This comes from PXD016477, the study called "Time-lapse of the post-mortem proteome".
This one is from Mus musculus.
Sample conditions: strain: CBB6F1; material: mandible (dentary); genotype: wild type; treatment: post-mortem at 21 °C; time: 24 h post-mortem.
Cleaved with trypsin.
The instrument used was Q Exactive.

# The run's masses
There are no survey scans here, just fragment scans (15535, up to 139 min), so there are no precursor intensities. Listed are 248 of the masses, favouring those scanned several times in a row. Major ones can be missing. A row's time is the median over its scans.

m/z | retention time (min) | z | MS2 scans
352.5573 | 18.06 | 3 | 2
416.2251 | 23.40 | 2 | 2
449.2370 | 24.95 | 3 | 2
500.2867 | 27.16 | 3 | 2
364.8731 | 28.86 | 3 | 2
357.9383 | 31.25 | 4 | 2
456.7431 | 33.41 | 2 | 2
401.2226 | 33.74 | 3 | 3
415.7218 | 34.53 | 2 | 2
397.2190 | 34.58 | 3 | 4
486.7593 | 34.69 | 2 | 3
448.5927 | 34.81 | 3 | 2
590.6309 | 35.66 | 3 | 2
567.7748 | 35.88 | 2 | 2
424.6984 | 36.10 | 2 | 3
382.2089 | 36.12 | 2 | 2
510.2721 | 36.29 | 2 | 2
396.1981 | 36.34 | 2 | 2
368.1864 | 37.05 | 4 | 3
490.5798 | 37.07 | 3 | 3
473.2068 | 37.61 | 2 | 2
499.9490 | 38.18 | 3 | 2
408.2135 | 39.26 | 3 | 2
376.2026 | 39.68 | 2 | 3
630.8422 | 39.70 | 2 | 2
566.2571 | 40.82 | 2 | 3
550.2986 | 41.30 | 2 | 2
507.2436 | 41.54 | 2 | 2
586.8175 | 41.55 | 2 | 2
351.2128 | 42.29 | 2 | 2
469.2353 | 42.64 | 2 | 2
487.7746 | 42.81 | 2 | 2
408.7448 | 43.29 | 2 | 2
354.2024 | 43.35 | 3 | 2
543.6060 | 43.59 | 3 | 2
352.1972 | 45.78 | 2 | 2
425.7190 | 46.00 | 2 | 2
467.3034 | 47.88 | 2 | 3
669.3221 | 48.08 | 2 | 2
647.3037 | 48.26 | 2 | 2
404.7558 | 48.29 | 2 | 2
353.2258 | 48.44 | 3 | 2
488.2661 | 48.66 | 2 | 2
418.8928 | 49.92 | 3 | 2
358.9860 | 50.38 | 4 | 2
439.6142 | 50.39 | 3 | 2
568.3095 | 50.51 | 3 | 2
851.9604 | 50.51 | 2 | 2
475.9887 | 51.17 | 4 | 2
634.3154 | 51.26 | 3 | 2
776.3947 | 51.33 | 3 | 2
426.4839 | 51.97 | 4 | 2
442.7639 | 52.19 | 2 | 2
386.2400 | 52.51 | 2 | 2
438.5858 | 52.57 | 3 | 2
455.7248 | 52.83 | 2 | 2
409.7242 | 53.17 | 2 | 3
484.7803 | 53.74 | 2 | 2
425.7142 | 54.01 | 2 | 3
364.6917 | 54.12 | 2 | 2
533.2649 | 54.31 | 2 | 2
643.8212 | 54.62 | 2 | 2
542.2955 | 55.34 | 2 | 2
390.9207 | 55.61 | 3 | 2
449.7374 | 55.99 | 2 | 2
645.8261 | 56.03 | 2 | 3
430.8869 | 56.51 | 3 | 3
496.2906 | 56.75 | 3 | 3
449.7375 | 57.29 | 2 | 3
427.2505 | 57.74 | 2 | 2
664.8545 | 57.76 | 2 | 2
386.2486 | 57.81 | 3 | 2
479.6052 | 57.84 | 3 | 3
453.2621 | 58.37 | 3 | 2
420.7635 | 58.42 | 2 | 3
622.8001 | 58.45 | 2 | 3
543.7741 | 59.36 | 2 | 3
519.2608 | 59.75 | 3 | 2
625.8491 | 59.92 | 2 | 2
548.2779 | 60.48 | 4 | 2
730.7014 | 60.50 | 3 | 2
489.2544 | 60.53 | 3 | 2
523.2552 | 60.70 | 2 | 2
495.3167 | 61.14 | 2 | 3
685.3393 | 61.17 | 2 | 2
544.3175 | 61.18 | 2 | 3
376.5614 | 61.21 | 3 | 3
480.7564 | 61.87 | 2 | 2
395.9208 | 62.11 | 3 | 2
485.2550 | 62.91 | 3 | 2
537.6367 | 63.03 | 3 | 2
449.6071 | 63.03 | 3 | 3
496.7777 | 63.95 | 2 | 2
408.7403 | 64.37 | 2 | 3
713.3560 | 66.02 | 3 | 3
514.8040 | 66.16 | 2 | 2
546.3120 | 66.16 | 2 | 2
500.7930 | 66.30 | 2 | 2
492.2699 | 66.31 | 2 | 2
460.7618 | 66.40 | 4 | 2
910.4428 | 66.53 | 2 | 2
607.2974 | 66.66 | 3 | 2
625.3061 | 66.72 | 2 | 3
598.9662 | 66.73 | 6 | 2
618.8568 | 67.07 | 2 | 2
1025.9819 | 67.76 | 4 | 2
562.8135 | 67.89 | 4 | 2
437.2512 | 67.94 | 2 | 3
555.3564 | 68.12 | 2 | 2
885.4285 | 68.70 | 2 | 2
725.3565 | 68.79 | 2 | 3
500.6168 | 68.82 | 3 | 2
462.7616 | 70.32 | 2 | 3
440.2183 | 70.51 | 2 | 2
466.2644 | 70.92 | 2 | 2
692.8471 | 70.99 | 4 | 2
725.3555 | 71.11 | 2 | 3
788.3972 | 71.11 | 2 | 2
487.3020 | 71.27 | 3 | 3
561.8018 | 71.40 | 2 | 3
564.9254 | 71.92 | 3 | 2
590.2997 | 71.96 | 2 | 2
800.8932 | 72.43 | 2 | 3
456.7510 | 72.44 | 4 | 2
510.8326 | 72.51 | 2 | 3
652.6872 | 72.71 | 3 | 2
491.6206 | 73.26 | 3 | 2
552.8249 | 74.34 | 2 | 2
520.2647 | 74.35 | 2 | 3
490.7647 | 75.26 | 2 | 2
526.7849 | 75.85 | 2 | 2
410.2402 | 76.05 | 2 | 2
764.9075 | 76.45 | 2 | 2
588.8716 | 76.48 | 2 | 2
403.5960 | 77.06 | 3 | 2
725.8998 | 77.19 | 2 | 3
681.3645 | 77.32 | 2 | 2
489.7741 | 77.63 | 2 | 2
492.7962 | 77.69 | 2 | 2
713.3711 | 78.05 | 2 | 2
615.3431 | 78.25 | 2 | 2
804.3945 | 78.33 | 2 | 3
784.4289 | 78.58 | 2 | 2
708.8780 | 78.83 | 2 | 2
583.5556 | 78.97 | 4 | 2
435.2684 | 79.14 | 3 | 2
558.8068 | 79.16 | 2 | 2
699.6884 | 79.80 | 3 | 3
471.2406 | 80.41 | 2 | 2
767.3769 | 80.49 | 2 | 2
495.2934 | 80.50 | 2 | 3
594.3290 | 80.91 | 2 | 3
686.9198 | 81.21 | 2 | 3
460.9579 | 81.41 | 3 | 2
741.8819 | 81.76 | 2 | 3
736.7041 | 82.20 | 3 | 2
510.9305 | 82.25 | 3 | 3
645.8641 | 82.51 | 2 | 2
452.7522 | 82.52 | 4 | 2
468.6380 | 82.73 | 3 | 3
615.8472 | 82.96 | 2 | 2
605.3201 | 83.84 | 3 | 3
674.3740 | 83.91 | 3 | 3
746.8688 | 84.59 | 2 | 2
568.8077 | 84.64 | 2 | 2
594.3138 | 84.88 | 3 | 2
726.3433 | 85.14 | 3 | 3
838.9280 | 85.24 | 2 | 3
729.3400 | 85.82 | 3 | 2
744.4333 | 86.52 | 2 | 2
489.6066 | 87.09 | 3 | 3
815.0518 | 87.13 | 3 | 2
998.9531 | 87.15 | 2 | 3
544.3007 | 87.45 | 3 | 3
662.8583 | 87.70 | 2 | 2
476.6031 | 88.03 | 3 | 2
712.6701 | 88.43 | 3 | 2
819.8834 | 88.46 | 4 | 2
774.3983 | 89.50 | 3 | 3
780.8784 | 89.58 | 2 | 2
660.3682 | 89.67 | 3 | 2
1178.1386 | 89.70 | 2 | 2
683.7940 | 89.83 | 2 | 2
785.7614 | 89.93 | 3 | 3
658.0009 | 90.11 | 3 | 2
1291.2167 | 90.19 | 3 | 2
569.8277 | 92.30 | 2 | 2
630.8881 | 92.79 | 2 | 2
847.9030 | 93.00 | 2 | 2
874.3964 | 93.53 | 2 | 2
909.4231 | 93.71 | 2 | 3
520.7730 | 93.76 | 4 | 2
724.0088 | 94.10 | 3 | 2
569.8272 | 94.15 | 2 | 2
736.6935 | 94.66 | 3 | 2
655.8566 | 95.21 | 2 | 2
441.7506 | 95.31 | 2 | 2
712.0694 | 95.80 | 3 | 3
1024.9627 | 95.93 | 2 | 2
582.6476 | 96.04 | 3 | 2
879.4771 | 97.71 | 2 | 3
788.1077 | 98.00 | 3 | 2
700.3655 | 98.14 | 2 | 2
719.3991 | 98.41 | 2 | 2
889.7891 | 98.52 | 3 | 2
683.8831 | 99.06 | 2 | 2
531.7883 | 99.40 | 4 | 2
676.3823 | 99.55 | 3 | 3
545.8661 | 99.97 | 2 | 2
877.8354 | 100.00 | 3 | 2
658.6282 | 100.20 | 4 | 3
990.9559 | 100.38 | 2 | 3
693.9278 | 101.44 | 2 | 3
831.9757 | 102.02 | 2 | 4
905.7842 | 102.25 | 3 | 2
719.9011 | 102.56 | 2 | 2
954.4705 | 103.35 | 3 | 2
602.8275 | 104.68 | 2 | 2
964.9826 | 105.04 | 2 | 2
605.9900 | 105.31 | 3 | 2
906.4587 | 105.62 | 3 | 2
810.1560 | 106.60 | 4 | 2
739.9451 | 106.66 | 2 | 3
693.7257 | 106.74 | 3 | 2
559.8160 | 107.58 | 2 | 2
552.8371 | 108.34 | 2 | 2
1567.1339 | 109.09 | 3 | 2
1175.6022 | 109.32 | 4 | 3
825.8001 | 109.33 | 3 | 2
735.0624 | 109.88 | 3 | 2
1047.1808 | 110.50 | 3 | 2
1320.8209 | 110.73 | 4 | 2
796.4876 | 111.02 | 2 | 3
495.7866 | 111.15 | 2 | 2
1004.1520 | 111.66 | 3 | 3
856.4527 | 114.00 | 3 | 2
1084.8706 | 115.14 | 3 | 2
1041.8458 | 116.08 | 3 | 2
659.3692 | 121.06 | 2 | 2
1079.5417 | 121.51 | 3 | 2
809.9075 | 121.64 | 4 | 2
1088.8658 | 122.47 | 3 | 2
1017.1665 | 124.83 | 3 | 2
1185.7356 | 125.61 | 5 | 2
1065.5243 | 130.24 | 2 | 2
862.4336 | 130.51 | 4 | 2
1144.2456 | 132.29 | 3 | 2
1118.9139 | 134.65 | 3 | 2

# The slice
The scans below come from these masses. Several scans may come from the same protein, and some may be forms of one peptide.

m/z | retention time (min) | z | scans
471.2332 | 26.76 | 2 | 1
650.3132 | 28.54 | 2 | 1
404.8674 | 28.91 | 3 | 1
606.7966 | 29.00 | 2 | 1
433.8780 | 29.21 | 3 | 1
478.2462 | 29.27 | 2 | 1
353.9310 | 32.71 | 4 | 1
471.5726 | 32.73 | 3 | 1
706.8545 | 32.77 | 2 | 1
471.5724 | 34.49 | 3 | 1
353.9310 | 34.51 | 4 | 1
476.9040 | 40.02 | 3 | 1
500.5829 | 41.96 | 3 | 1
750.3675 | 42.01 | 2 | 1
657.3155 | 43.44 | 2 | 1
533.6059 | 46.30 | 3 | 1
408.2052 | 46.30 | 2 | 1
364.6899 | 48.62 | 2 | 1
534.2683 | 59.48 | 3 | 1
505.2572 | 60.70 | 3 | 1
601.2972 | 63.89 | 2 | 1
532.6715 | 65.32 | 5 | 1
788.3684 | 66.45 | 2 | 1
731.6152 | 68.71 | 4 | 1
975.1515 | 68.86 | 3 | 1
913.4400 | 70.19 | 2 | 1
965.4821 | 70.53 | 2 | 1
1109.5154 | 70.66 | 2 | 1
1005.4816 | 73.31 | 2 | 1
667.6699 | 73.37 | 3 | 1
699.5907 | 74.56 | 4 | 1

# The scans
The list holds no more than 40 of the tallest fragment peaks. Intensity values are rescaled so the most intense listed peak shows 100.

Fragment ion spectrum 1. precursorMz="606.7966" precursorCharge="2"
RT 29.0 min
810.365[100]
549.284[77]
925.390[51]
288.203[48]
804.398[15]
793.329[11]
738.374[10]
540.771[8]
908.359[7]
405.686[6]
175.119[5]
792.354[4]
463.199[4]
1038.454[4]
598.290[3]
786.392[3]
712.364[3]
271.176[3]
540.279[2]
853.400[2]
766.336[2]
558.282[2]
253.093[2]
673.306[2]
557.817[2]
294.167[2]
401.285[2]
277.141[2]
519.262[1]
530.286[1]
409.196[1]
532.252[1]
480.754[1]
Ions assigned: y1 +R = 175.119, y2 +L = 288.203, y6 = 804.398, y7++ +R = 480.754, y8++ +H = 549.284, b2 +DH = 253.093, b3 +R = 409.196, b5 +TY = 673.306, b6 +H = 810.365, b6++ = 405.686, b7 +D = 925.390, b7++ = 463.199, y2-NH3 = 271.176, y6-H2O = 786.392, y8-NH3++ = 540.771, b6-H2O = 792.354, b7-NH3 = 908.359, precursor-NH3++ = 598.290, int. HR = 294.167, int. HRTY = 558.282
Shortlist:
1. DHRTYHDLR, very high, 99%
Protein: Alpha-2-HS-glycoprotein (Ahsg, P29699)

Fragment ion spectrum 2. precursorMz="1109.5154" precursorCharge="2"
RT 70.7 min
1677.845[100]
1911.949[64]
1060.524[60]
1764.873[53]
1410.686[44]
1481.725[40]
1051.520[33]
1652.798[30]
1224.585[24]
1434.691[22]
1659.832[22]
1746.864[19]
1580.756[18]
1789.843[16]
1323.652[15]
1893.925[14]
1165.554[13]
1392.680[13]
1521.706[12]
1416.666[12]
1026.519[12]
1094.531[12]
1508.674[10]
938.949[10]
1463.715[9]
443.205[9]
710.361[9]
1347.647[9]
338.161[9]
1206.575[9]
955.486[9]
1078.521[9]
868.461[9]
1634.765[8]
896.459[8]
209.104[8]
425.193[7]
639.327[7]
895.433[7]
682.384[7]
Ions assigned: y6 = 682.384, y8 +GE = 868.461, y9 +S = 955.486, y10 +A = 1026.519, y14 = 1508.674, b2 +HA = 209.104, b4 +FS = 443.205, b6 +PV = 639.327, b7 +A = 710.361, b9 +SV = 896.459, y12-H3PO4 = 1224.585, y13-H3PO4 = 1323.652, y14-H3PO4 = 1410.686, y15-H3PO4 = 1481.725, y17-H3PO4 = 1677.845, y18-H3PO4 = 1764.873, y19-H3PO4 = 1911.949, b3-H2O = 338.161, b4-H2O = 425.193, b11-H3PO4 = 1094.531, b12-H3PO4 = 1165.554, b17-H3PO4 = 1652.798, b18-H3PO4 = 1789.843, b18-H3PO4++ = 895.433, b19-H3PO4++ = 938.949, precursor-H3PO4++ = 1060.524
Shortlist:
1. HAFSPVASVES(+79.97)ASGETLHSPK, high, 95%
Protein: Alpha-2-HS-glycoprotein (Ahsg, P29699)

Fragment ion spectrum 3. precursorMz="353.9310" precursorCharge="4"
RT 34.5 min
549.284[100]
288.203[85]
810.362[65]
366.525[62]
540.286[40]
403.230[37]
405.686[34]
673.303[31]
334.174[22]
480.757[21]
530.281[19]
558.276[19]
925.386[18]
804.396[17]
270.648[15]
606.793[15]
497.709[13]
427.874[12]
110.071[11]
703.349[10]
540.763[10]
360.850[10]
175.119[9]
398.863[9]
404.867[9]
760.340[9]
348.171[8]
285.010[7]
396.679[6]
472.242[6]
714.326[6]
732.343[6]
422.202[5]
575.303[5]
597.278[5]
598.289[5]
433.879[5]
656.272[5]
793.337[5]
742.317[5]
Compared with scan 1, this peptide measures about 200.12 Da heavier. Recurring here: that scan's y1, y2, y6, y7++ and y8++.
Ions assigned: y1 +R = 175.119, y2 +L = 288.203, y3 +D = 403.230, y4 +H = 540.286, y4++ = 270.648, y5 +Y = 703.349, y6 +T = 804.396, y7++ +R = 480.757, y8++ +H = 549.284, y8+++ = 366.525, y9++ +D = 606.793, y9+++ = 404.867, y10+++ +S = 433.879, y7-NH3++ = 472.242, y9-NH3++ = 598.289, int. HRTY = 558.276, immonium H = 110.071
Shortlist:
1. LSDHRTYHDLR, very high, 99%
Protein: Alpha-2-HS-glycoprotein (Ahsg, P29699)

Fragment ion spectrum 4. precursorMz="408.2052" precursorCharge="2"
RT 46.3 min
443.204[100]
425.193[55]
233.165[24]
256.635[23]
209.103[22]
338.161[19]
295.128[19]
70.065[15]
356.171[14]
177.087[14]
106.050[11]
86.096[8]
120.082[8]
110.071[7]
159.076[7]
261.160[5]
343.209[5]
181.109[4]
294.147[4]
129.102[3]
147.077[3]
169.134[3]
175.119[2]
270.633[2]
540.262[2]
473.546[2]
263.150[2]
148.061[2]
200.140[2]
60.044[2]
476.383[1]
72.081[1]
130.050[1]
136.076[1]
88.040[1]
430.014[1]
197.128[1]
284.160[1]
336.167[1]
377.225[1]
Relative to scan 2, the neutral mass is about 1402.62 Da lighter. Shared peaks include scan 2's b2 and b4. Moved by the same mass: scan 2's y14 to 106.050 (y1 here).
Ions assigned: y1 +S = 106.050, y2 +A = 177.087, b2 +HA = 209.103, b3 +F = 356.171, b4 +S = 443.204, b5 +P = 540.262, b5++ = 270.633, y1-H2O = 88.040, y2-H2O = 159.076, b3-H2O = 338.161, b4-H2O = 425.193, a2 = 181.109, int. PV-CO = 169.134, int. PV = 197.128, int. SPV = 284.160, immonium S = 60.044, immonium P = 70.065, immonium V = 72.081, immonium H = 110.071, immonium F = 120.082
Shortlist:
1. HAFSPVAS, very high, 99%
Protein: Alpha-2-HS-glycoprotein (Ahsg, P29699)

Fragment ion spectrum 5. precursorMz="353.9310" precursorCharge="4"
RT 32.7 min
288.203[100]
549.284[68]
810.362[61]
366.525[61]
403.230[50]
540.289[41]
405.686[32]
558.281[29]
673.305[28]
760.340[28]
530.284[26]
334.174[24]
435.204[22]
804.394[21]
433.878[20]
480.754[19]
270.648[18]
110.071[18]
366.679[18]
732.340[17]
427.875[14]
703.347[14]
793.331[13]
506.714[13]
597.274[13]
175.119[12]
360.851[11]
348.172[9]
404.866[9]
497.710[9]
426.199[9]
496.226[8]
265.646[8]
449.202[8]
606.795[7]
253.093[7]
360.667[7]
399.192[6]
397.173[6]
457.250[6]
The same precursor as scan 3, but 2 min earlier. Shared peaks include scan 3's y5, y6, y7++, y8++, y8+++, y9++, y9+++ and y10+++.
Ions assigned: y1 +R = 175.119, y2 +L = 288.203, y3 +D = 403.230, y4 +H = 540.289, y4++ = 270.648, y5 +Y = 703.347, y6 +T = 804.394, y7++ +R = 480.754, y8++ +H = 549.284, y8+++ = 366.525, y9++ +D = 606.795, y9+++ = 404.866, y10+++ +S = 433.878, int. DH = 253.093, int. SDHR = 496.226, int. HRTY = 558.281, immonium H = 110.071
Shortlist:
1. LSDHRTYHDLR, very high, 99%
Protein: Alpha-2-HS-glycoprotein (Ahsg, P29699)

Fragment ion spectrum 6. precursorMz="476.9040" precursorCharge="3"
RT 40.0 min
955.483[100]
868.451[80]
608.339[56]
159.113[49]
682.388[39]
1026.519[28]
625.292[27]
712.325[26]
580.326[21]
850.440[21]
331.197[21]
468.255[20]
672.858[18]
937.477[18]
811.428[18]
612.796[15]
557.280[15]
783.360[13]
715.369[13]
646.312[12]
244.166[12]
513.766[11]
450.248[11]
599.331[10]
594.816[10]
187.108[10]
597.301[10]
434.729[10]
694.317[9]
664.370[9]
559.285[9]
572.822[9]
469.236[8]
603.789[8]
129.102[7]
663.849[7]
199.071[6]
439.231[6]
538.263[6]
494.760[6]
Compared with scan 2, the neutral mass is about 789.33 Da lighter. Recurring here: that scan's y6, y8, y9 and y10.
Ions assigned: y2 +PK = 244.166, y3 +S = 331.197, y4 +H = 468.255, y6 +TL = 682.388, y7 +E = 811.428, y8 +G = 868.451, y8++ = 434.729, y9 +S = 955.483, y10 +A = 1026.519, y10++ = 513.766, y11++ +S = 557.280, b2 +SV = 187.108, y1-H2O = 129.102, y4-H2O = 450.248, y8-H2O = 850.440, y9-H2O = 937.477, y9-H2O++ = 469.236, y12-H2O++ = 612.796, a2 = 159.113, int. TLHS = 439.231
Shortlist:
1. SVESASGETLHSPK, very high, 99%
Protein: Alpha-2-HS-glycoprotein (Ahsg, P29699)

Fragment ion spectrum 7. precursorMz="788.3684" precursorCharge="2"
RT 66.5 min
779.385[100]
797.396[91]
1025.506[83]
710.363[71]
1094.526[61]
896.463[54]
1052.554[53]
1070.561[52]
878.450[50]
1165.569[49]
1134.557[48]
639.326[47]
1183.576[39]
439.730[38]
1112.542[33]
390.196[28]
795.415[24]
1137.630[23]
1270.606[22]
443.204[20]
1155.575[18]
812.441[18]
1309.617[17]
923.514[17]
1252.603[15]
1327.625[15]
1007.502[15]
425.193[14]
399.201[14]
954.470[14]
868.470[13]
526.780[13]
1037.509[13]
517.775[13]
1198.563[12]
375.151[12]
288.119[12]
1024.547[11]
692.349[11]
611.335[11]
Compared with scan 2, this peptide measures about 642.29 Da lighter. The peaks in common include that scan's b4, b6, b7 and b9.
Ions assigned: b4 = 443.204, b6 +PV = 639.326, b7 +A = 710.363, b8 +S = 797.396, b8++ = 399.201, b9 +V = 896.463, b10 +E = 1025.506, b11 +S = 1112.542, b12 +A = 1183.576, b13 +S = 1270.606, b14 +G = 1327.625, y3-H2O = 288.119, y4-H2O = 375.151, b4-H2O = 425.193, b7-H2O = 692.349, b8-H2O = 779.385, b8-H2O++ = 390.196, b9-H2O = 878.450, b9-H2O++ = 439.730, b10-H2O = 1007.502, b11-H2O = 1094.526, b12-H2O = 1165.569, b13-H2O = 1252.603, b14-H2O = 1309.617, a9 = 868.470, a12 = 1155.575
Shortlist:
1. HAFSPVASVESASGET, very high, 99%
Protein: Alpha-2-HS-glycoprotein (Ahsg, P29699)

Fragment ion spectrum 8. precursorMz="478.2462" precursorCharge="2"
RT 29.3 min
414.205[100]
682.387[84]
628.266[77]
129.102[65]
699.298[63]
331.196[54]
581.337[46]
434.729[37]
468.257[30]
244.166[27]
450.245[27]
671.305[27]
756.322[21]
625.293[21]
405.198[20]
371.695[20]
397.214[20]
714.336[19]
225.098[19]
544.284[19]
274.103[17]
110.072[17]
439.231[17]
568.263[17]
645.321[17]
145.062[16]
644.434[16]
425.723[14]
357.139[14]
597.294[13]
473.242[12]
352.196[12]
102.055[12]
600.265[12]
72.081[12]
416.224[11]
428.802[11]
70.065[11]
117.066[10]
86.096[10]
Relative to scan 6, this peptide measures about 473.21 Da lighter. Recurring here: scan 6's y2, y3, y4, y6 and y8++.
Ions assigned: y2 +PK = 244.166, y3 +S = 331.196, y4 +H = 468.257, y5 +L = 581.337, y6 +T = 682.387, y8++ +GE = 434.729, b2 +SG = 145.062, b3 +E = 274.103, b6 +TLH = 625.293, b8++ +SP = 405.198, y1-H2O = 129.102, y4-H2O = 450.245, y7-H2O++ = 397.214, y8-H2O++ = 425.723, b4-H2O = 357.139, a2 = 117.066, a6 = 597.294, int. HS = 225.098, int. TLH = 352.196, int. TLHS = 439.231, immonium P = 70.065, immonium L/I = 86.096, immonium E = 102.055, immonium H = 110.072
Shortlist:
1. SGETLHSPK, very high, 99%
Protein: Alpha-2-HS-glycoprotein (Ahsg, P29699)

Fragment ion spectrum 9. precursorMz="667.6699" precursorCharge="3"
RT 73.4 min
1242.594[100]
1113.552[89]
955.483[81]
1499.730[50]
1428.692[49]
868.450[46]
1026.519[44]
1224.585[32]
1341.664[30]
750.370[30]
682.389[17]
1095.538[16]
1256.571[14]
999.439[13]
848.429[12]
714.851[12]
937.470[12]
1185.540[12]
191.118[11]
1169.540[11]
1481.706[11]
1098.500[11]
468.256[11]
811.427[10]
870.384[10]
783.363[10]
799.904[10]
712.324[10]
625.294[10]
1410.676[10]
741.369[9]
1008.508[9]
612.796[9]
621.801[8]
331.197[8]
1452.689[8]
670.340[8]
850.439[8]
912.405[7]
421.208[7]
Compared with scan 6, this peptide measures about 572.30 Da heavier. Recurring here: scan 6's y3, y4, y6, y7, y8, y9 and y10. Shifted by that mass, divided by the ion's charge: that scan's y10++ to 799.904 (y16++ here).
Ions assigned: y3 +SPK = 331.197, y4 +H = 468.256, y6 +TL = 682.389, y7 +E = 811.427, y8 +G = 868.450, y9 +S = 955.483, y10 +A = 1026.519, y11 +S = 1113.552, y12 +E = 1242.594, y12++ = 621.801, y13 +V = 1341.664, y14 +S = 1428.692, y14++ = 714.851, y15 +A = 1499.730, y15++ = 750.370, y16++ +V = 799.904, y17++ +P = 848.429, y8-H2O = 850.439, y9-H2O = 937.470, y10-H2O = 1008.508, y11-H2O = 1095.538, y12-H2O = 1224.585, y12-H2O++ = 612.796, y14-H2O = 1410.676, y15-H2O++ = 741.369, a2 = 191.118
Shortlist:
1. AFSPVASVESASGETLHSPK, very high, 99%
Protein: Alpha-2-HS-glycoprotein (Ahsg, P29699)

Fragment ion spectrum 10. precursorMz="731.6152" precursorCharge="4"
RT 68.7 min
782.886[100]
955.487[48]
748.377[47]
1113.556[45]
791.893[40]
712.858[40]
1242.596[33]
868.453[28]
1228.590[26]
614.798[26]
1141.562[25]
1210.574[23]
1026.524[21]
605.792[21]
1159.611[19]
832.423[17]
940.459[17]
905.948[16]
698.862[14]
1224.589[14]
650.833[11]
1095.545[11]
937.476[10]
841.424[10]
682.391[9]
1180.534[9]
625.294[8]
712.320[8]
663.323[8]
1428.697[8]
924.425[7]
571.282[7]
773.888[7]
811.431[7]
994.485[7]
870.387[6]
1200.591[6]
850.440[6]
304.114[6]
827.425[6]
Compared with scan 9, the neutral mass is about 922.44 Da heavier. The peaks in common include that scan's y6, y7, y8, y9, y10, y11, y12 and y14.
Ions assigned: y6 = 682.391, y7 +E = 811.431, y8 +G = 868.453, y9 +S = 955.487, y10 +A = 1026.524, y11 +S = 1113.556, y12 +E = 1242.596, y14 +SV = 1428.697, b8 = 994.485, b9 +F = 1141.562, b9++ = 571.282, b10 +S = 1228.590, b10++ = 614.798, b11++ +P = 663.323, b12++ +V = 712.858, b13++ +A = 748.377, b14++ +S = 791.893, b15++ +V = 841.424, b16++ +E = 905.948, y8-H2O = 850.440, y9-H2O = 937.476, y11-H2O = 1095.545, y12-H2O = 1224.589, b10-H2O = 1210.574, b10-H2O++ = 605.792, b14-H2O++ = 782.886, b15-H2O++ = 832.423, b17-H2O++ = 940.459, a10 = 1200.591
Shortlist:
1. TYHDLRHAFSPVASVESASGETLHSPK, very high, 99%
Protein: Alpha-2-HS-glycoprotein (Ahsg, P29699)

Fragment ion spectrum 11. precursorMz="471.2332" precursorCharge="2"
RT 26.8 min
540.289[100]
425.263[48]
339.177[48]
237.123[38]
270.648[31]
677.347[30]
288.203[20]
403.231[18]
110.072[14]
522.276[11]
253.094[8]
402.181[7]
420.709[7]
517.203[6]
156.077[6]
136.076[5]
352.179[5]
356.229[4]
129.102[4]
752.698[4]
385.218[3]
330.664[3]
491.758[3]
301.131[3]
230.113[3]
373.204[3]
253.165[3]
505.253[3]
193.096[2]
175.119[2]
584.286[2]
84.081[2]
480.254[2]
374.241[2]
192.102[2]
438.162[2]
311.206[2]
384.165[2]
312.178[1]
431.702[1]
Ions assigned: y1 +H = 156.077, y2 +R = 312.178, y3 +L = 425.263, y4 +D = 540.289, y4++ = 270.648, y5 +H = 677.347, y5++ = 339.177, y6++ +Y = 420.709, b3 +TYH = 402.181, b4 +D = 517.203, y4-H2O = 522.276, y5-NH3++ = 330.664, b3-H2O = 384.165, a2 = 237.123, int. HD = 253.094, int. YH = 301.131, int. DLR = 385.218, immonium H = 110.072, immonium Y = 136.076
Shortlist:
1. TYHDLRH, very high, 99%
Protein: Alpha-2-HS-glycoprotein (Ahsg, P29699)

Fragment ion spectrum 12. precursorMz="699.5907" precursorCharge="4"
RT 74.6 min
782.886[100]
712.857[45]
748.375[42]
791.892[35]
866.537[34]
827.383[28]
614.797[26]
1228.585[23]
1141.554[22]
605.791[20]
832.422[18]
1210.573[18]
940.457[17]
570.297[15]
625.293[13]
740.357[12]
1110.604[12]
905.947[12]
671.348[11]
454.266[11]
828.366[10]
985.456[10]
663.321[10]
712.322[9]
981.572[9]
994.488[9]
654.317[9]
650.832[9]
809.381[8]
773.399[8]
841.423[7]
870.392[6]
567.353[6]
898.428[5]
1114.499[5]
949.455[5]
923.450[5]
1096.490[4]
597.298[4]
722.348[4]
Compared with scan 10, this peptide measures about 128.10 Da lighter. Recurring here: scan 10's b10, b10++, b11++, b12++, b13++, b14++, b15++ and b16++. Moved by the same mass: that scan's y8 to 740.357 (y7 here), y9 to 827.383 (y8 here), y10 to 898.428 (y9 here), y11 to 985.456 (y10 here), y12 to 1114.499 (y11 here).
Ions assigned: y7 = 740.357, y8 +S = 827.383, y9 +A = 898.428, y10 +S = 985.456, y11 +E = 1114.499, b7 = 923.450, b8 +A = 994.488, b9 +F = 1141.554, b10 +S = 1228.585, b10++ = 614.797, b11++ +P = 663.321, b12++ +V = 712.857, b13++ +A = 748.375, b14++ +S = 791.892, b15++ +V = 841.423, b16++ +E = 905.947, b17++ +S = 949.455, y7-H2O = 722.348, y8-H2O = 809.381, y11-H2O = 1096.490, b10-H2O = 1210.573, b10-H2O++ = 605.791, b11-H2O++ = 654.317, b14-H2O++ = 782.886, b15-H2O++ = 832.422, b17-H2O++ = 940.457, int. PVASV = 454.266
Shortlist:
1. TYHDLRHAFSPVASVESASGETLHSP, very high, 99%
Protein: Alpha-2-HS-glycoprotein (Ahsg, P29699)

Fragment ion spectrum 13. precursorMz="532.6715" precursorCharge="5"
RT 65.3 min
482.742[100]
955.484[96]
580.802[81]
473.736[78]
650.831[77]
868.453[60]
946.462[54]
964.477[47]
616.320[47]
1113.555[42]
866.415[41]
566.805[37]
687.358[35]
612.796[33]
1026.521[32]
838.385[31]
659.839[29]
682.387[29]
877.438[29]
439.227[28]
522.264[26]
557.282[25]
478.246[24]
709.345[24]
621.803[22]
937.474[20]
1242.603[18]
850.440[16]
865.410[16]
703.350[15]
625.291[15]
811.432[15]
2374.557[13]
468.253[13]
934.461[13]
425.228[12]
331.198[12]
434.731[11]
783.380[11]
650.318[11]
Against scan 10, this peptide measures about 264.11 Da lighter. Recurring here: scan 10's y6, y7, y8, y9, y10, y11 and y12. Shifted by that mass, divided by the ion's charge: that scan's b9 to 877.438 (b7 here), b9++ to 439.227 (b7++ here), b10 to 964.477 (b8 here), b10++ to 482.742 (b8++ here), b12++ to 580.802 (b10++ here).
Ions assigned: y3 +SPK = 331.198, y4 +H = 468.253, y6 +TL = 682.387, y7 +E = 811.432, y8 +G = 868.453, y8++ = 434.731, y9 +S = 955.484, y9++ = 478.246, y10 +A = 1026.521, y11 +S = 1113.555, y11++ = 557.282, y12 +E = 1242.603, y12++ = 621.803, b7 = 877.438, b7++ = 439.227, b8 +S = 964.477, b8++ = 482.742, b10++ +PV = 580.802, b11++ +A = 616.320, b12++ +S = 659.839, y8-H2O = 850.440, y9-H2O = 937.474, y12-H2O++ = 612.796, b8-H2O = 946.462, b8-H2O++ = 473.736, b9-H2O++ = 522.264, b12-H2O++ = 650.831
Shortlist:
1. HDLRHAFSPVASVESASGETLHSPK, very high, 99%
Protein: Alpha-2-HS-glycoprotein (Ahsg, P29699)

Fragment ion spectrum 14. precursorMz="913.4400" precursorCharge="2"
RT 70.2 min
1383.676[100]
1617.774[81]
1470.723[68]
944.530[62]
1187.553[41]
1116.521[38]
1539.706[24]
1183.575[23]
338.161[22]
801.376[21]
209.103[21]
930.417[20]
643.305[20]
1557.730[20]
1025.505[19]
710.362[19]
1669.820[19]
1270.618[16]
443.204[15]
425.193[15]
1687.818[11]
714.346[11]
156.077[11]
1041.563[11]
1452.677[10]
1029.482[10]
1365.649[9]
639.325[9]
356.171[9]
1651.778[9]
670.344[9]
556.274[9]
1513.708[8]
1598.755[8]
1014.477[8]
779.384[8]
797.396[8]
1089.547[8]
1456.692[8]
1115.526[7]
Compared with scan 7, the neutral mass is about 250.14 Da heavier. Recurring here: scan 7's b4, b6, b7, b8, b10, b12 and b13.
Ions assigned: y1 +H = 156.077, y5 = 556.274, y6 +S = 643.305, y7 +A = 714.346, y8 +S = 801.376, y9 +E = 930.417, y10 +V = 1029.482, y11 +S = 1116.521, y12 +A = 1187.553, y14 +PV = 1383.676, y15 +S = 1470.723, y16 +F = 1617.774, b2 +HA = 209.103, b3 +F = 356.171, b4 +S = 443.204, b6 +PV = 639.325, b7 +A = 710.362, b8 +S = 797.396, b10 +VE = 1025.505, b12 +SA = 1183.575, b13 +S = 1270.618, b16 +GET = 1557.730, b3-H2O = 338.161, b4-H2O = 425.193, b8-H2O = 779.384, b16-H2O = 1539.706
Shortlist:
1. HAFSPVASVESASGETLH, very high, 99%
Protein: Alpha-2-HS-glycoprotein (Ahsg, P29699)

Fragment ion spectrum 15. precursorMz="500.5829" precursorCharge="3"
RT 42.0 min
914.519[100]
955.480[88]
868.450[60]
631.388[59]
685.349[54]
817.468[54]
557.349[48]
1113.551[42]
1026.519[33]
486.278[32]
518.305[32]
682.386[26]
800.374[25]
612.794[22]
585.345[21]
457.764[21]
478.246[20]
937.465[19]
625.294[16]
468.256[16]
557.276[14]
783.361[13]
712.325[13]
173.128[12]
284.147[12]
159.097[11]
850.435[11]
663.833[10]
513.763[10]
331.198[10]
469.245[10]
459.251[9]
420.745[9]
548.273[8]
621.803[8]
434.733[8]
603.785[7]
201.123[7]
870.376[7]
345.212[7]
Against scan 6, the neutral mass is about 71.04 Da heavier. Recurring here: scan 6's y4, y6, y8, y8++, y9, y10, y10++ and y11++.
Ions assigned: y3 +SPK = 331.198, y4 +H = 468.256, y6 +TL = 682.386, y8 +GE = 868.450, y8++ = 434.733, y9 +S = 955.480, y9++ = 478.246, y10 +A = 1026.519, y10++ = 513.763, y11 +S = 1113.551, y11++ = 557.276, y12++ +E = 621.803, y8-H2O = 850.435, y9-H2O = 937.465, y9-H2O++ = 469.245, y11-H2O++ = 548.273, y12-H2O++ = 612.794
Shortlist:
1. ASVESASGETLHSPK, very high, 99%
Protein: Alpha-2-HS-glycoprotein (Ahsg, P29699)

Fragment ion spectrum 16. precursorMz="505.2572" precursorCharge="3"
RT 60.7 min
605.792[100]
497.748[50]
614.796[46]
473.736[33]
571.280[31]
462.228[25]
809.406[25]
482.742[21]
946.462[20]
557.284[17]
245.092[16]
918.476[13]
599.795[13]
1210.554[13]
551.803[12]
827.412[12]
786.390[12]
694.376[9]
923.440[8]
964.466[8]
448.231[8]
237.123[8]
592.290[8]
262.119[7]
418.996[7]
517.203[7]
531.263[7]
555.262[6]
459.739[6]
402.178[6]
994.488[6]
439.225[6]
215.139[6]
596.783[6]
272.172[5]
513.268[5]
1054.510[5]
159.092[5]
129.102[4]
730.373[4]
Against scan 10, this peptide measures about 1409.68 Da lighter. The peaks in common include scan 10's b8, b9++ and b10++.
Ions assigned: b3 +TYH = 402.178, b4 +D = 517.203, b6 +LR = 786.390, b7++ +H = 462.228, b8 +A = 994.488, b8++ = 497.748, b9++ +F = 571.280, b10++ +S = 614.796, b10-H2O++ = 605.792, a2 = 237.123
Shortlist:
1. TYHDLRHAFSPVA, very high, 99%
Protein: Alpha-2-HS-glycoprotein (Ahsg, P29699)

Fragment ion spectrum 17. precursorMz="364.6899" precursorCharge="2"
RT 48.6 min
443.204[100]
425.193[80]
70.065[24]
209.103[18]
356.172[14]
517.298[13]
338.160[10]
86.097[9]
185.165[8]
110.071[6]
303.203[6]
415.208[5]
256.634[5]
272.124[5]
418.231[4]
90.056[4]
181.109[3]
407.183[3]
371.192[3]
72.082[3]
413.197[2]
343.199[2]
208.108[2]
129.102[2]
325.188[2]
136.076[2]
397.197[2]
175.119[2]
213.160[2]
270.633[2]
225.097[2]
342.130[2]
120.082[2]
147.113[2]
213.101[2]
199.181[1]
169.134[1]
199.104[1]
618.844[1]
Relative to scan 4, this peptide measures about 87.03 Da lighter. Recurring here: scan 4's b2, b3, b4 and b5++. Shifted by that mass: that scan's y2 to 90.056 (y1 here).
Ions assigned: y1 +A = 90.056, b2 +HA = 209.103, b3 +F = 356.172, b4 +S = 443.204, b5++ +P = 270.633, b3-H2O = 338.160, b4-H2O = 425.193, b4-H2O++ = 213.101, a2 = 181.109, a4 = 415.208, immonium P = 70.065, immonium V = 72.082, immonium H = 110.071, immonium F = 120.082
Shortlist:
1. HAFSPVA, high, 95%
Protein: Alpha-2-HS-glycoprotein (Ahsg, P29699)

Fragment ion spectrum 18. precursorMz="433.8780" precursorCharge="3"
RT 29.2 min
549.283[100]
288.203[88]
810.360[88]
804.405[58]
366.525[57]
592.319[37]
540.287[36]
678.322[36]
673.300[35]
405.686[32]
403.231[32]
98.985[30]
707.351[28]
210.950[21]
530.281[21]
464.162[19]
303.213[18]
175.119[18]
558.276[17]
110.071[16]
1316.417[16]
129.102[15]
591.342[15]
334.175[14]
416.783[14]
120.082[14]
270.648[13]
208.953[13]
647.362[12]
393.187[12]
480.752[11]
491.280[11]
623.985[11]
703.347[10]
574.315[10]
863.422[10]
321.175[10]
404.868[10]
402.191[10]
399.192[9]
Relative to scan 1, this peptide measures about 87.03 Da heavier. Shared peaks include scan 1's y1, y2, y6, y7++ and y8++.
Ions assigned: y1 +R = 175.119, y2 +L = 288.203, y3 +D = 403.231, y4 +H = 540.287, y4++ = 270.648, y5 +Y = 703.347, y6 +T = 804.405, y7++ +R = 480.752, y8++ +H = 549.283, y8+++ = 366.525, y9+++ +D = 404.868, int. HRTY = 558.276, immonium H = 110.071
Shortlist:
1. SDHRTYHDLR, very high, 99%
Protein: Alpha-2-HS-glycoprotein (Ahsg, P29699)

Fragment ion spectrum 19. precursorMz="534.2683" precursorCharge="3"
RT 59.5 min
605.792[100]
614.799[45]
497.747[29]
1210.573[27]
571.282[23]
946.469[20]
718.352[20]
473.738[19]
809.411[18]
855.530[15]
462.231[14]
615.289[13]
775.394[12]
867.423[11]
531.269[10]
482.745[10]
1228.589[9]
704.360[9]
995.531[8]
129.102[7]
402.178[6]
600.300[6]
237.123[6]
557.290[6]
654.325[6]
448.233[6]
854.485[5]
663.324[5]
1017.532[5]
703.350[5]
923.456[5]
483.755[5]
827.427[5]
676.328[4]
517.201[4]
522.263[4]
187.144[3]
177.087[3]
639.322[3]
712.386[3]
Compared with scan 16, the neutral mass is about 87.03 Da heavier. The peaks in common include that scan's b3, b4, b7++, b8++, b9++ and b10++.
Ions assigned: y2 +AS = 177.087, b3 +TYH = 402.178, b4 +D = 517.201, b7 +LRH = 923.456, b7++ = 462.231, b8++ +A = 497.747, b9++ +F = 571.282, b10 +S = 1228.589, b10++ = 614.799, b11++ +P = 663.324, b10-H2O = 1210.573, b10-H2O++ = 605.792, b11-H2O++ = 654.325, a2 = 237.123
Shortlist:
1. TYHDLRHAFSPVAS, very high, 99%
Protein: Alpha-2-HS-glycoprotein (Ahsg, P29699)

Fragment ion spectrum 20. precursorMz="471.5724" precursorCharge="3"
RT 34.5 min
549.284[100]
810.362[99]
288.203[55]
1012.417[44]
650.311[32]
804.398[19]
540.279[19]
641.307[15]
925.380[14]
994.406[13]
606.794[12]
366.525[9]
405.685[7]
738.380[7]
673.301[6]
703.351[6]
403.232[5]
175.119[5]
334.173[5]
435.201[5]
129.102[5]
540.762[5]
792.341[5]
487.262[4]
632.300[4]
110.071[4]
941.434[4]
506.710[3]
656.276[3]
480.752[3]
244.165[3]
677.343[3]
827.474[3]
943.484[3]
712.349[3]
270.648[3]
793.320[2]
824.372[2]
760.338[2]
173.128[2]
Same neutral mass as scan 3, in a different charge state and at about the same time. Shared peaks include that scan's y3, y4++, y5, y6, y7++, y8++, y8+++ and y9++.
Ions assigned: y1 +R = 175.119, y2 +L = 288.203, y3 +D = 403.232, y4++ +H = 270.648, y5 +Y = 703.351, y6 +T = 804.398, y7++ +R = 480.752, y8++ +H = 549.284, y8+++ = 366.525, y9++ +D = 606.794, y10++ +S = 650.311, y7-NH3 = 943.484, y10-H2O++ = 641.307, b4-H2O = 435.201, a2 = 173.128, immonium H = 110.071
Shortlist:
1. LSDHRTYHDLR, very high, 99%
Protein: Alpha-2-HS-glycoprotein (Ahsg, P29699)

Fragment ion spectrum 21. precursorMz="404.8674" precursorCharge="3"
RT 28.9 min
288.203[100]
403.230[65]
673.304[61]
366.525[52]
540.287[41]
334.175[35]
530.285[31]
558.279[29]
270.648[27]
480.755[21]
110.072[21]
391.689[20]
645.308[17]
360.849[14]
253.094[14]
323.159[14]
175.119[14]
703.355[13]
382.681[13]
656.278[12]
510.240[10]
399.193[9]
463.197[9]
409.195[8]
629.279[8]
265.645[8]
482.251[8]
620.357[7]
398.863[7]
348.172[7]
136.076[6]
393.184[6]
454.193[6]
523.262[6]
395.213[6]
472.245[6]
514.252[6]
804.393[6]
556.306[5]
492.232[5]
The same neutral mass as scan 1, at another charge and at about the same time. The peaks in common include that scan's b2, b3, b5, b7++, y1, y2, y6 and y7++.
Ions assigned: y1 +R = 175.119, y2 +L = 288.203, y3 +D = 403.230, y4 +H = 540.287, y4++ = 270.648, y5 +Y = 703.355, y6 +T = 804.393, y7++ +R = 480.755, y8+++ +H = 366.525, b2 +DH = 253.094, b3 +R = 409.195, b4 +T = 510.240, b5 +Y = 673.304, b7++ +HD = 463.197, y4-NH3 = 523.262, y7-NH3++ = 472.245, b4-H2O = 492.232, b5-NH3 = 656.278, b7-H2O++ = 454.193, a4 = 482.251, a5 = 645.308, precursor-H2O+++ = 398.863, precursor-NH3+++ = 399.193, int. HRT = 395.213, int. HRTY = 558.279, immonium H = 110.072, immonium Y = 136.076
Shortlist:
1. DHRTYHDLR, very high, 99%
Protein: Alpha-2-HS-glycoprotein (Ahsg, P29699)

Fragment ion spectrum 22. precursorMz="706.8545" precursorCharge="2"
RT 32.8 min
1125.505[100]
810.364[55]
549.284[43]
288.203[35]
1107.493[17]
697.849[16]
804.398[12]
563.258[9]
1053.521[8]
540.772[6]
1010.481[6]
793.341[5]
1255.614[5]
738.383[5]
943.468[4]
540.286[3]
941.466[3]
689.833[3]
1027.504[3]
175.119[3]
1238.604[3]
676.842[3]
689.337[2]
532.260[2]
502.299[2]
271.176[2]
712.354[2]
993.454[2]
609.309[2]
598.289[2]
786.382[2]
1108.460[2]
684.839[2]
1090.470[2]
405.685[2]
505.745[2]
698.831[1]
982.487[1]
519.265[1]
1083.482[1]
Same neutral mass as scan 3, in a different charge state, but 2 min earlier. Shared peaks include scan 3's y1, y2, y4, y6 and y8++.
Ions assigned: y1 +R = 175.119, y2 +L = 288.203, y4 +HD = 540.286, y6 +TY = 804.398, y8++ +HR = 549.284, b5 = 609.309, b8 +TYH = 1010.481, b8++ = 505.745, b9 +D = 1125.505, b9++ = 563.258, y2-NH3 = 271.176, y6-H2O = 786.382, y7-NH3 = 943.468, y8-NH3++ = 540.772, y9-NH3++ = 598.289, b8-NH3 = 993.454, b9-H2O = 1107.493, a8 = 982.487, precursor-H2O++ = 697.849
Shortlist:
1. LSDHRTYHDLR, very high, 99%
Protein: Alpha-2-HS-glycoprotein (Ahsg, P29699)

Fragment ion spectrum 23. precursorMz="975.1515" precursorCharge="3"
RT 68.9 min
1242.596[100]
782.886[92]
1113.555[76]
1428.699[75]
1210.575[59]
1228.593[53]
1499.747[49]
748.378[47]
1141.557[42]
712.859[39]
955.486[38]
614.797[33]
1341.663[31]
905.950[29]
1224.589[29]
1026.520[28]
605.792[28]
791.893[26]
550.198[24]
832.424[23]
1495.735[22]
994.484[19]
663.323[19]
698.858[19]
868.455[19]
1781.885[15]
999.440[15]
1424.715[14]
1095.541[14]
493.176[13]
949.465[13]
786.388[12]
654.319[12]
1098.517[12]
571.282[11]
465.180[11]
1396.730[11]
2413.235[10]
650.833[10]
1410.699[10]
The same neutral mass as scan 10, in a different charge state and at about the same time. Recurring here: that scan's b14++, b16++, y8, y9, y10, y11, y12 and y14.
Ions assigned: y8 = 868.455, y9 +S = 955.486, y10 +A = 1026.520, y11 +S = 1113.555, y12 +E = 1242.596, y13 +V = 1341.663, y14 +S = 1428.699, y15 +A = 1499.747, b6 = 786.388, b8 +HA = 994.484, b9 +F = 1141.557, b9++ = 571.282, b10 +S = 1228.593, b10++ = 614.797, b11++ +P = 663.323, b12 +V = 1424.715, b12++ = 712.859, b13 +A = 1495.735, b13++ = 748.378, b14++ +S = 791.893, b16++ +VE = 905.950, b17++ +S = 949.465, y11-H2O = 1095.541, y12-H2O = 1224.589, y14-H2O = 1410.699, b10-H2O = 1210.575, b10-H2O++ = 605.792, b11-H2O++ = 654.319, b14-H2O++ = 782.886, b15-H2O++ = 832.424
Shortlist:
1. TYHDLRHAFSPVASVESASGETLHSPK, very high, 99%
Protein: Alpha-2-HS-glycoprotein (Ahsg, P29699)

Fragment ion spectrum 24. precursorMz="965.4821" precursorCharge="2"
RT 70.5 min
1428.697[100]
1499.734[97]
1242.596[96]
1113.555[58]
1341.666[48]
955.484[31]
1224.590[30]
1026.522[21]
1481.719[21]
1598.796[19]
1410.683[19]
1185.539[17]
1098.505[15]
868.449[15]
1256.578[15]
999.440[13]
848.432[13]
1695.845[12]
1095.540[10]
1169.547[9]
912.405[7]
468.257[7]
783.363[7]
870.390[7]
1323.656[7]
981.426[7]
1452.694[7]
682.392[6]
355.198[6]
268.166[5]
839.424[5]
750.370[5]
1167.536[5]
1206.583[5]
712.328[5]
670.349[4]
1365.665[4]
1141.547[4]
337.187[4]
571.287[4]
Against scan 9, the neutral mass is about 71.04 Da lighter. The peaks in common include scan 9's y10, y11, y12, y13, y14, y15, y15++ and y17++.
Ions assigned: y4 = 468.257, y6 +TL = 682.392, y8 +GE = 868.449, y9 +S = 955.484, y10 +A = 1026.522, y11 +S = 1113.555, y12 +E = 1242.596, y13 +V = 1341.666, y14 +S = 1428.697, y15 +A = 1499.734, y15++ = 750.370, y16 +V = 1598.796, y17 +P = 1695.845, y17++ = 848.432, y11-H2O = 1095.540, y12-H2O = 1224.590, y13-H2O = 1323.656, y14-H2O = 1410.683, y15-H2O = 1481.719, y17-H2O++ = 839.424, b6-H2O = 571.287, int. PVA = 268.166, int. SPVA = 355.198
Shortlist:
1. FSPVASVESASGETLHSPK, very high, 99%
Protein: Alpha-2-HS-glycoprotein (Ahsg, P29699)

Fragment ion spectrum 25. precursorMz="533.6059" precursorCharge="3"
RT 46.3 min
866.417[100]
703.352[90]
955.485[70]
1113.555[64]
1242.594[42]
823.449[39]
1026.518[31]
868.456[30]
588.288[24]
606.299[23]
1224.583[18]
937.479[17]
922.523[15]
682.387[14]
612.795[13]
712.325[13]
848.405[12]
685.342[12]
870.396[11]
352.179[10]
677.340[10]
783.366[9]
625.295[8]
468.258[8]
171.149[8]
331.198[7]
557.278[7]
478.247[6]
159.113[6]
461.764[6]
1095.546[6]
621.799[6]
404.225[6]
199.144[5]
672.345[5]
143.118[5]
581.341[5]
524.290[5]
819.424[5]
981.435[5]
Relative to scan 15, this peptide measures about 99.07 Da heavier. The peaks in common include that scan's y6, y8, y9, y9++, y10, y11, y11++ and y12++.
Ions assigned: y3 +SPK = 331.198, y4 +H = 468.258, y5 +L = 581.341, y6 +T = 682.387, y8 +GE = 868.456, y9 +S = 955.485, y9++ = 478.247, y10 +A = 1026.518, y11 +S = 1113.555, y11++ = 557.278, y12 +E = 1242.594, y12++ = 621.799, y9-H2O = 937.479, y11-H2O = 1095.546, y12-H2O = 1224.583, y12-H2O++ = 612.795, a2 = 143.118
Shortlist:
1. VASVESASGETLHSPK, very high, 99%
Protein: Alpha-2-HS-glycoprotein (Ahsg, P29699)

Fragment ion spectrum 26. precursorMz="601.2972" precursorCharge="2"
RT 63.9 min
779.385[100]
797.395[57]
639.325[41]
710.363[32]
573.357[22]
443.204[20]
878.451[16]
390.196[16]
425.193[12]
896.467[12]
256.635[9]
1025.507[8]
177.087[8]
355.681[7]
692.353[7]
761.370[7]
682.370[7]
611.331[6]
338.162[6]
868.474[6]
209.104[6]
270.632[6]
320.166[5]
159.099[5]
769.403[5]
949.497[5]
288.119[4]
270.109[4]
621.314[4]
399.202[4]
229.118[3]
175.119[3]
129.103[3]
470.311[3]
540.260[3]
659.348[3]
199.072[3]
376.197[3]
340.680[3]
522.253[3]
Relative to scan 7, the neutral mass is about 374.14 Da lighter. The peaks in common include scan 7's b4, b6, b7, b8, b8++, b9 and b10.
Ions assigned: y2 +SA = 177.087, b2 +HA = 209.104, b4 +FS = 443.204, b5 +P = 540.260, b6 +V = 639.325, b6++ = 320.166, b7 +A = 710.363, b7++ = 355.681, b8 +S = 797.395, b8++ = 399.202, b9 +V = 896.467, b10 +E = 1025.507, y3-H2O = 288.119, b3-H2O = 338.162, b4-H2O = 425.193, b6-H2O = 621.314, b7-H2O = 692.353, b8-H2O = 779.385, b8-H2O++ = 390.196, b9-H2O = 878.451, a6 = 611.331, a7 = 682.370, a8 = 769.403, a9 = 868.474, int. VE = 229.118
Shortlist:
1. HAFSPVASVESA, very high, 99%
Protein: Alpha-2-HS-glycoprotein (Ahsg, P29699)

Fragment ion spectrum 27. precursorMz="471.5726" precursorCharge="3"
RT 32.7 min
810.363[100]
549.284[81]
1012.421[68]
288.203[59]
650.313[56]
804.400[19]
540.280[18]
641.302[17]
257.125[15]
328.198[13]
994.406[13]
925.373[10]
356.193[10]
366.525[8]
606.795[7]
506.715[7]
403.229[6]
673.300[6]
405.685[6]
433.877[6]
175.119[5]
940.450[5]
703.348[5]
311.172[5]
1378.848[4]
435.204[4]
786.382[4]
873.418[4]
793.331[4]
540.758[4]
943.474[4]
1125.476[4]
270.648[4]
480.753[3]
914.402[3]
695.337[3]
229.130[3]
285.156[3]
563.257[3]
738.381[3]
The same precursor as scan 20, but 2 min earlier. The peaks in common include scan 20's y4++, y5, y6, y7++, y8++, y8+++, y9++ and y10++.
Ions assigned: y1 +R = 175.119, y2 +L = 288.203, y3 +D = 403.229, y4++ +H = 270.648, y5 +Y = 703.348, y6 +T = 804.400, y7++ +R = 480.753, y8++ +H = 549.284, y8+++ = 366.525, y9++ +D = 606.795, y10++ +S = 650.313, y10+++ = 433.877, b7 = 873.418, b9++ +HD = 563.257, y6-H2O = 786.382, y7-NH3 = 943.474, y10-H2O++ = 641.302
Shortlist:
1. LSDHRTYHDLR, very high, 99%
Protein: Alpha-2-HS-glycoprotein (Ahsg, P29699)

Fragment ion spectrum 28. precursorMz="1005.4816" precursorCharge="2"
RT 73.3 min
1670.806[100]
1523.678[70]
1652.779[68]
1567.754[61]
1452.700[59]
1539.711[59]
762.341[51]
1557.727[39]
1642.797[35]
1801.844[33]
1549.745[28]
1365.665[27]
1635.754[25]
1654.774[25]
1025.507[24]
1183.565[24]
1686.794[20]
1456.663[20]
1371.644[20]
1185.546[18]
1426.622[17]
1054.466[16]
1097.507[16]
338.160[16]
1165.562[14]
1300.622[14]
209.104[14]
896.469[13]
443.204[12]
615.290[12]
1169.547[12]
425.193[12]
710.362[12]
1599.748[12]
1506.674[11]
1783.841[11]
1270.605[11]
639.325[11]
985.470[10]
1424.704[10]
Against scan 14, this peptide measures about 184.08 Da heavier. The peaks in common include that scan's b2, b4, b6, b7, b10, b12, b13 and b16. Moved by the same mass: that scan's y8 to 985.470 (y10 here), y11 to 1300.622 (y13 here), y12 to 1371.644 (y14 here), y14 to 1567.754 (y16 here), y15 to 1654.774 (y17 here).
Ions assigned: y10 = 985.470, y13 +SVE = 1300.622, y14 +A = 1371.644, y16 +PV = 1567.754, y17 +S = 1654.774, y18 +F = 1801.844, b2 +HA = 209.104, b4 +FS = 443.204, b6 +PV = 639.325, b7 +A = 710.362, b9 +SV = 896.469, b10 +E = 1025.507, b12 +SA = 1183.565, b13 +S = 1270.605, b15 +GE = 1456.663, b16 +T = 1557.727, b17 +L = 1670.806, y15-H2O = 1452.700, y16-H2O = 1549.745, y18-H2O = 1783.841, b3-H2O = 338.160, b4-H2O = 425.193, b12-H2O = 1165.562, b16-H2O = 1539.711, b17-H2O = 1652.779
Shortlist:
1. HAFSPVASVESASGETLHSP, very high, 99%
Protein: Alpha-2-HS-glycoprotein (Ahsg, P29699)

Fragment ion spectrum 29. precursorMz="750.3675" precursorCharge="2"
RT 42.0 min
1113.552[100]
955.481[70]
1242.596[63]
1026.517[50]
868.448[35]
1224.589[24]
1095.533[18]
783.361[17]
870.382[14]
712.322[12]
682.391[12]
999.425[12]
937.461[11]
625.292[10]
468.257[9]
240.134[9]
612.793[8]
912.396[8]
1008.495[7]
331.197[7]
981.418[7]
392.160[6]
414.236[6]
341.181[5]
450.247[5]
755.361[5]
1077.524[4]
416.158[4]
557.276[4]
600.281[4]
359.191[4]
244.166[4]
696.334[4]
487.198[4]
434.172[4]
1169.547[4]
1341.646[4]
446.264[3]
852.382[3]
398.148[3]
Same neutral mass as scan 15, at another charge and at about the same time. The peaks in common include scan 15's y3, y4, y6, y8, y9, y10, y11 and y11++.
Ions assigned: y2 +PK = 244.166, y3 +S = 331.197, y4 +H = 468.257, y6 +TL = 682.391, y8 +GE = 868.448, y9 +S = 955.481, y10 +A = 1026.517, y11 +S = 1113.552, y11++ = 557.276, y12 +E = 1242.596, y13 +V = 1341.646, b12 = 1169.547, y4-H2O = 450.247, y9-H2O = 937.461, y10-H2O = 1008.495, y11-H2O = 1095.533, y12-H2O = 1224.589, y12-H2O++ = 612.793, b3-H2O = 240.134
Shortlist:
1. ASVESASGETLHSPK, very high, 99%
Protein: Alpha-2-HS-glycoprotein (Ahsg, P29699)

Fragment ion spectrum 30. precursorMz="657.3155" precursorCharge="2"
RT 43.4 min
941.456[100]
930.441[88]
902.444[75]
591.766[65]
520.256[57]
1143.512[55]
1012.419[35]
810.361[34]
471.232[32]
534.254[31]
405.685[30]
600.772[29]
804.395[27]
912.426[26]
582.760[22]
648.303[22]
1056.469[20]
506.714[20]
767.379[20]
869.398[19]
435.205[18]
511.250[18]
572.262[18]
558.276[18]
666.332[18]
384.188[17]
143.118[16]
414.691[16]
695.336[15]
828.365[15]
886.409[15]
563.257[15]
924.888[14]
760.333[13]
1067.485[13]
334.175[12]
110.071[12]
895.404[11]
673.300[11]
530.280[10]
Ions assigned: y3 +HDL = 384.188, y5 +TY = 648.303, y6 +R = 804.395, y7 +H = 941.456, y7++ = 471.232, y9 +SD = 1143.512, y9++ = 572.262, b6 = 666.332, b7 +T = 767.379, b8 +Y = 930.441, b9++ +H = 534.254, b10++ +D = 591.766, y9-H2O++ = 563.257, b8-H2O = 912.426, b10-H2O++ = 582.760, a2 = 143.118, a8 = 902.444, int. HRTY = 558.276, immonium H = 110.071
Shortlist:
1. GLSDHRTYHDL, very high, 99%
Protein: Alpha-2-HS-glycoprotein (Ahsg, P29699)

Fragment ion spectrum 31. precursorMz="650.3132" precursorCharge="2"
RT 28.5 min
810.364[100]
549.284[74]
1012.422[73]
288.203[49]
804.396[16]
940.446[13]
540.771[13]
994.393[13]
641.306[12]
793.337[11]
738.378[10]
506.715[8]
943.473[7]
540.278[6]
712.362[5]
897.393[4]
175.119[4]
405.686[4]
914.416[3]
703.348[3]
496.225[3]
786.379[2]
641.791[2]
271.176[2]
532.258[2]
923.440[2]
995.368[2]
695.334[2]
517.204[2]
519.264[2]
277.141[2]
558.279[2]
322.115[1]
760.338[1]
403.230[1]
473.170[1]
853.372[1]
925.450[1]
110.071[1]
Same neutral mass as scan 18, in a different charge state. The peaks in common include scan 18's y1, y2, y3, y5, y6 and y8++.
Ions assigned: y1 +R = 175.119, y2 +L = 288.203, y3 +D = 403.230, y5 +YH = 703.348, y6 +T = 804.396, y8++ +HR = 549.284, b4 = 496.225, b6 +TY = 760.338, b7 +H = 897.393, b8 +D = 1012.422, b8++ = 506.715, y2-NH3 = 271.176, y7-NH3 = 943.473, y8-NH3++ = 540.771, b3-H2O = 322.115, precursor-H2O++ = 641.306, int. TYHD = 517.204, int. HRTY = 558.279, immonium H = 110.071
Shortlist:
1. SDHRTYHDLR, very high, 99%
Protein: Alpha-2-HS-glycoprotein (Ahsg, P29699)

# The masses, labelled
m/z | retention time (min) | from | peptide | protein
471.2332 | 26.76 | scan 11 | TYHDLRH | Ahsg
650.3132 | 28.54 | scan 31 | SDHRTYHDLR | Ahsg
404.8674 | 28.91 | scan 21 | DHRTYHDLR | Ahsg
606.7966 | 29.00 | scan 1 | DHRTYHDLR | Ahsg
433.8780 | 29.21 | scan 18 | SDHRTYHDLR | Ahsg
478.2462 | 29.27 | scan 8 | SGETLHSPK | Ahsg
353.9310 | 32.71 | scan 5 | LSDHRTYHDLR | Ahsg
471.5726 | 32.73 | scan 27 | LSDHRTYHDLR | Ahsg
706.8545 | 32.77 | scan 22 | LSDHRTYHDLR | Ahsg
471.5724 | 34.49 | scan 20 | LSDHRTYHDLR | Ahsg
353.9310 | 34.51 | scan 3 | LSDHRTYHDLR | Ahsg
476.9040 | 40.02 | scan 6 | SVESASGETLHSPK | Ahsg
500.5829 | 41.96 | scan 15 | ASVESASGETLHSPK | Ahsg
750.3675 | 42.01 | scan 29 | ASVESASGETLHSPK | Ahsg
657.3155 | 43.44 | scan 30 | GLSDHRTYHDL | Ahsg
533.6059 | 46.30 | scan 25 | VASVESASGETLHSPK | Ahsg
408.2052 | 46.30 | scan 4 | HAFSPVAS | Ahsg
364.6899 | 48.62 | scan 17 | HAFSPVA | Ahsg
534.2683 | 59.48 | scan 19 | TYHDLRHAFSPVAS | Ahsg
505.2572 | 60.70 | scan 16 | TYHDLRHAFSPVA | Ahsg
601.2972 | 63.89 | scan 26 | HAFSPVASVESA | Ahsg
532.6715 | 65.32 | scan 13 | HDLRHAFSPVASVESASGETLHSPK | Ahsg
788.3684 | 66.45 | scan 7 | HAFSPVASVESASGET | Ahsg
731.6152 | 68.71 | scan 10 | TYHDLRHAFSPVASVESASGETLHSPK | Ahsg
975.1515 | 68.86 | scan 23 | TYHDLRHAFSPVASVESASGETLHSPK | Ahsg
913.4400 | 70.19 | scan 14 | HAFSPVASVESASGETLH | Ahsg
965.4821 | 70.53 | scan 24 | FSPVASVESASGETLHSPK | Ahsg
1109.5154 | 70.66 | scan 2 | HAFSPVASVES(+79.97)ASGETLHSPK | Ahsg
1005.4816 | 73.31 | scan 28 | HAFSPVASVESASGETLHSP | Ahsg
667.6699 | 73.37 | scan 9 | AFSPVASVESASGETLHSPK | Ahsg
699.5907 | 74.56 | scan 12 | TYHDLRHAFSPVASVESASGETLHSP | Ahsg

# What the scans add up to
- Scans 1, 2, 3, 4, 5, 6, 7, 8, 9, 10, 11, 12, 13, 14, 15, 16, 17, 18, 19, 20, 21, 22, 23, 24, 25, 26, 27, 28, 29, 30 and 31: 23 peptides of Alpha-2-HS-glycoprotein (Ahsg, P29699). These scans cover residues 290-322 of its 345 residues.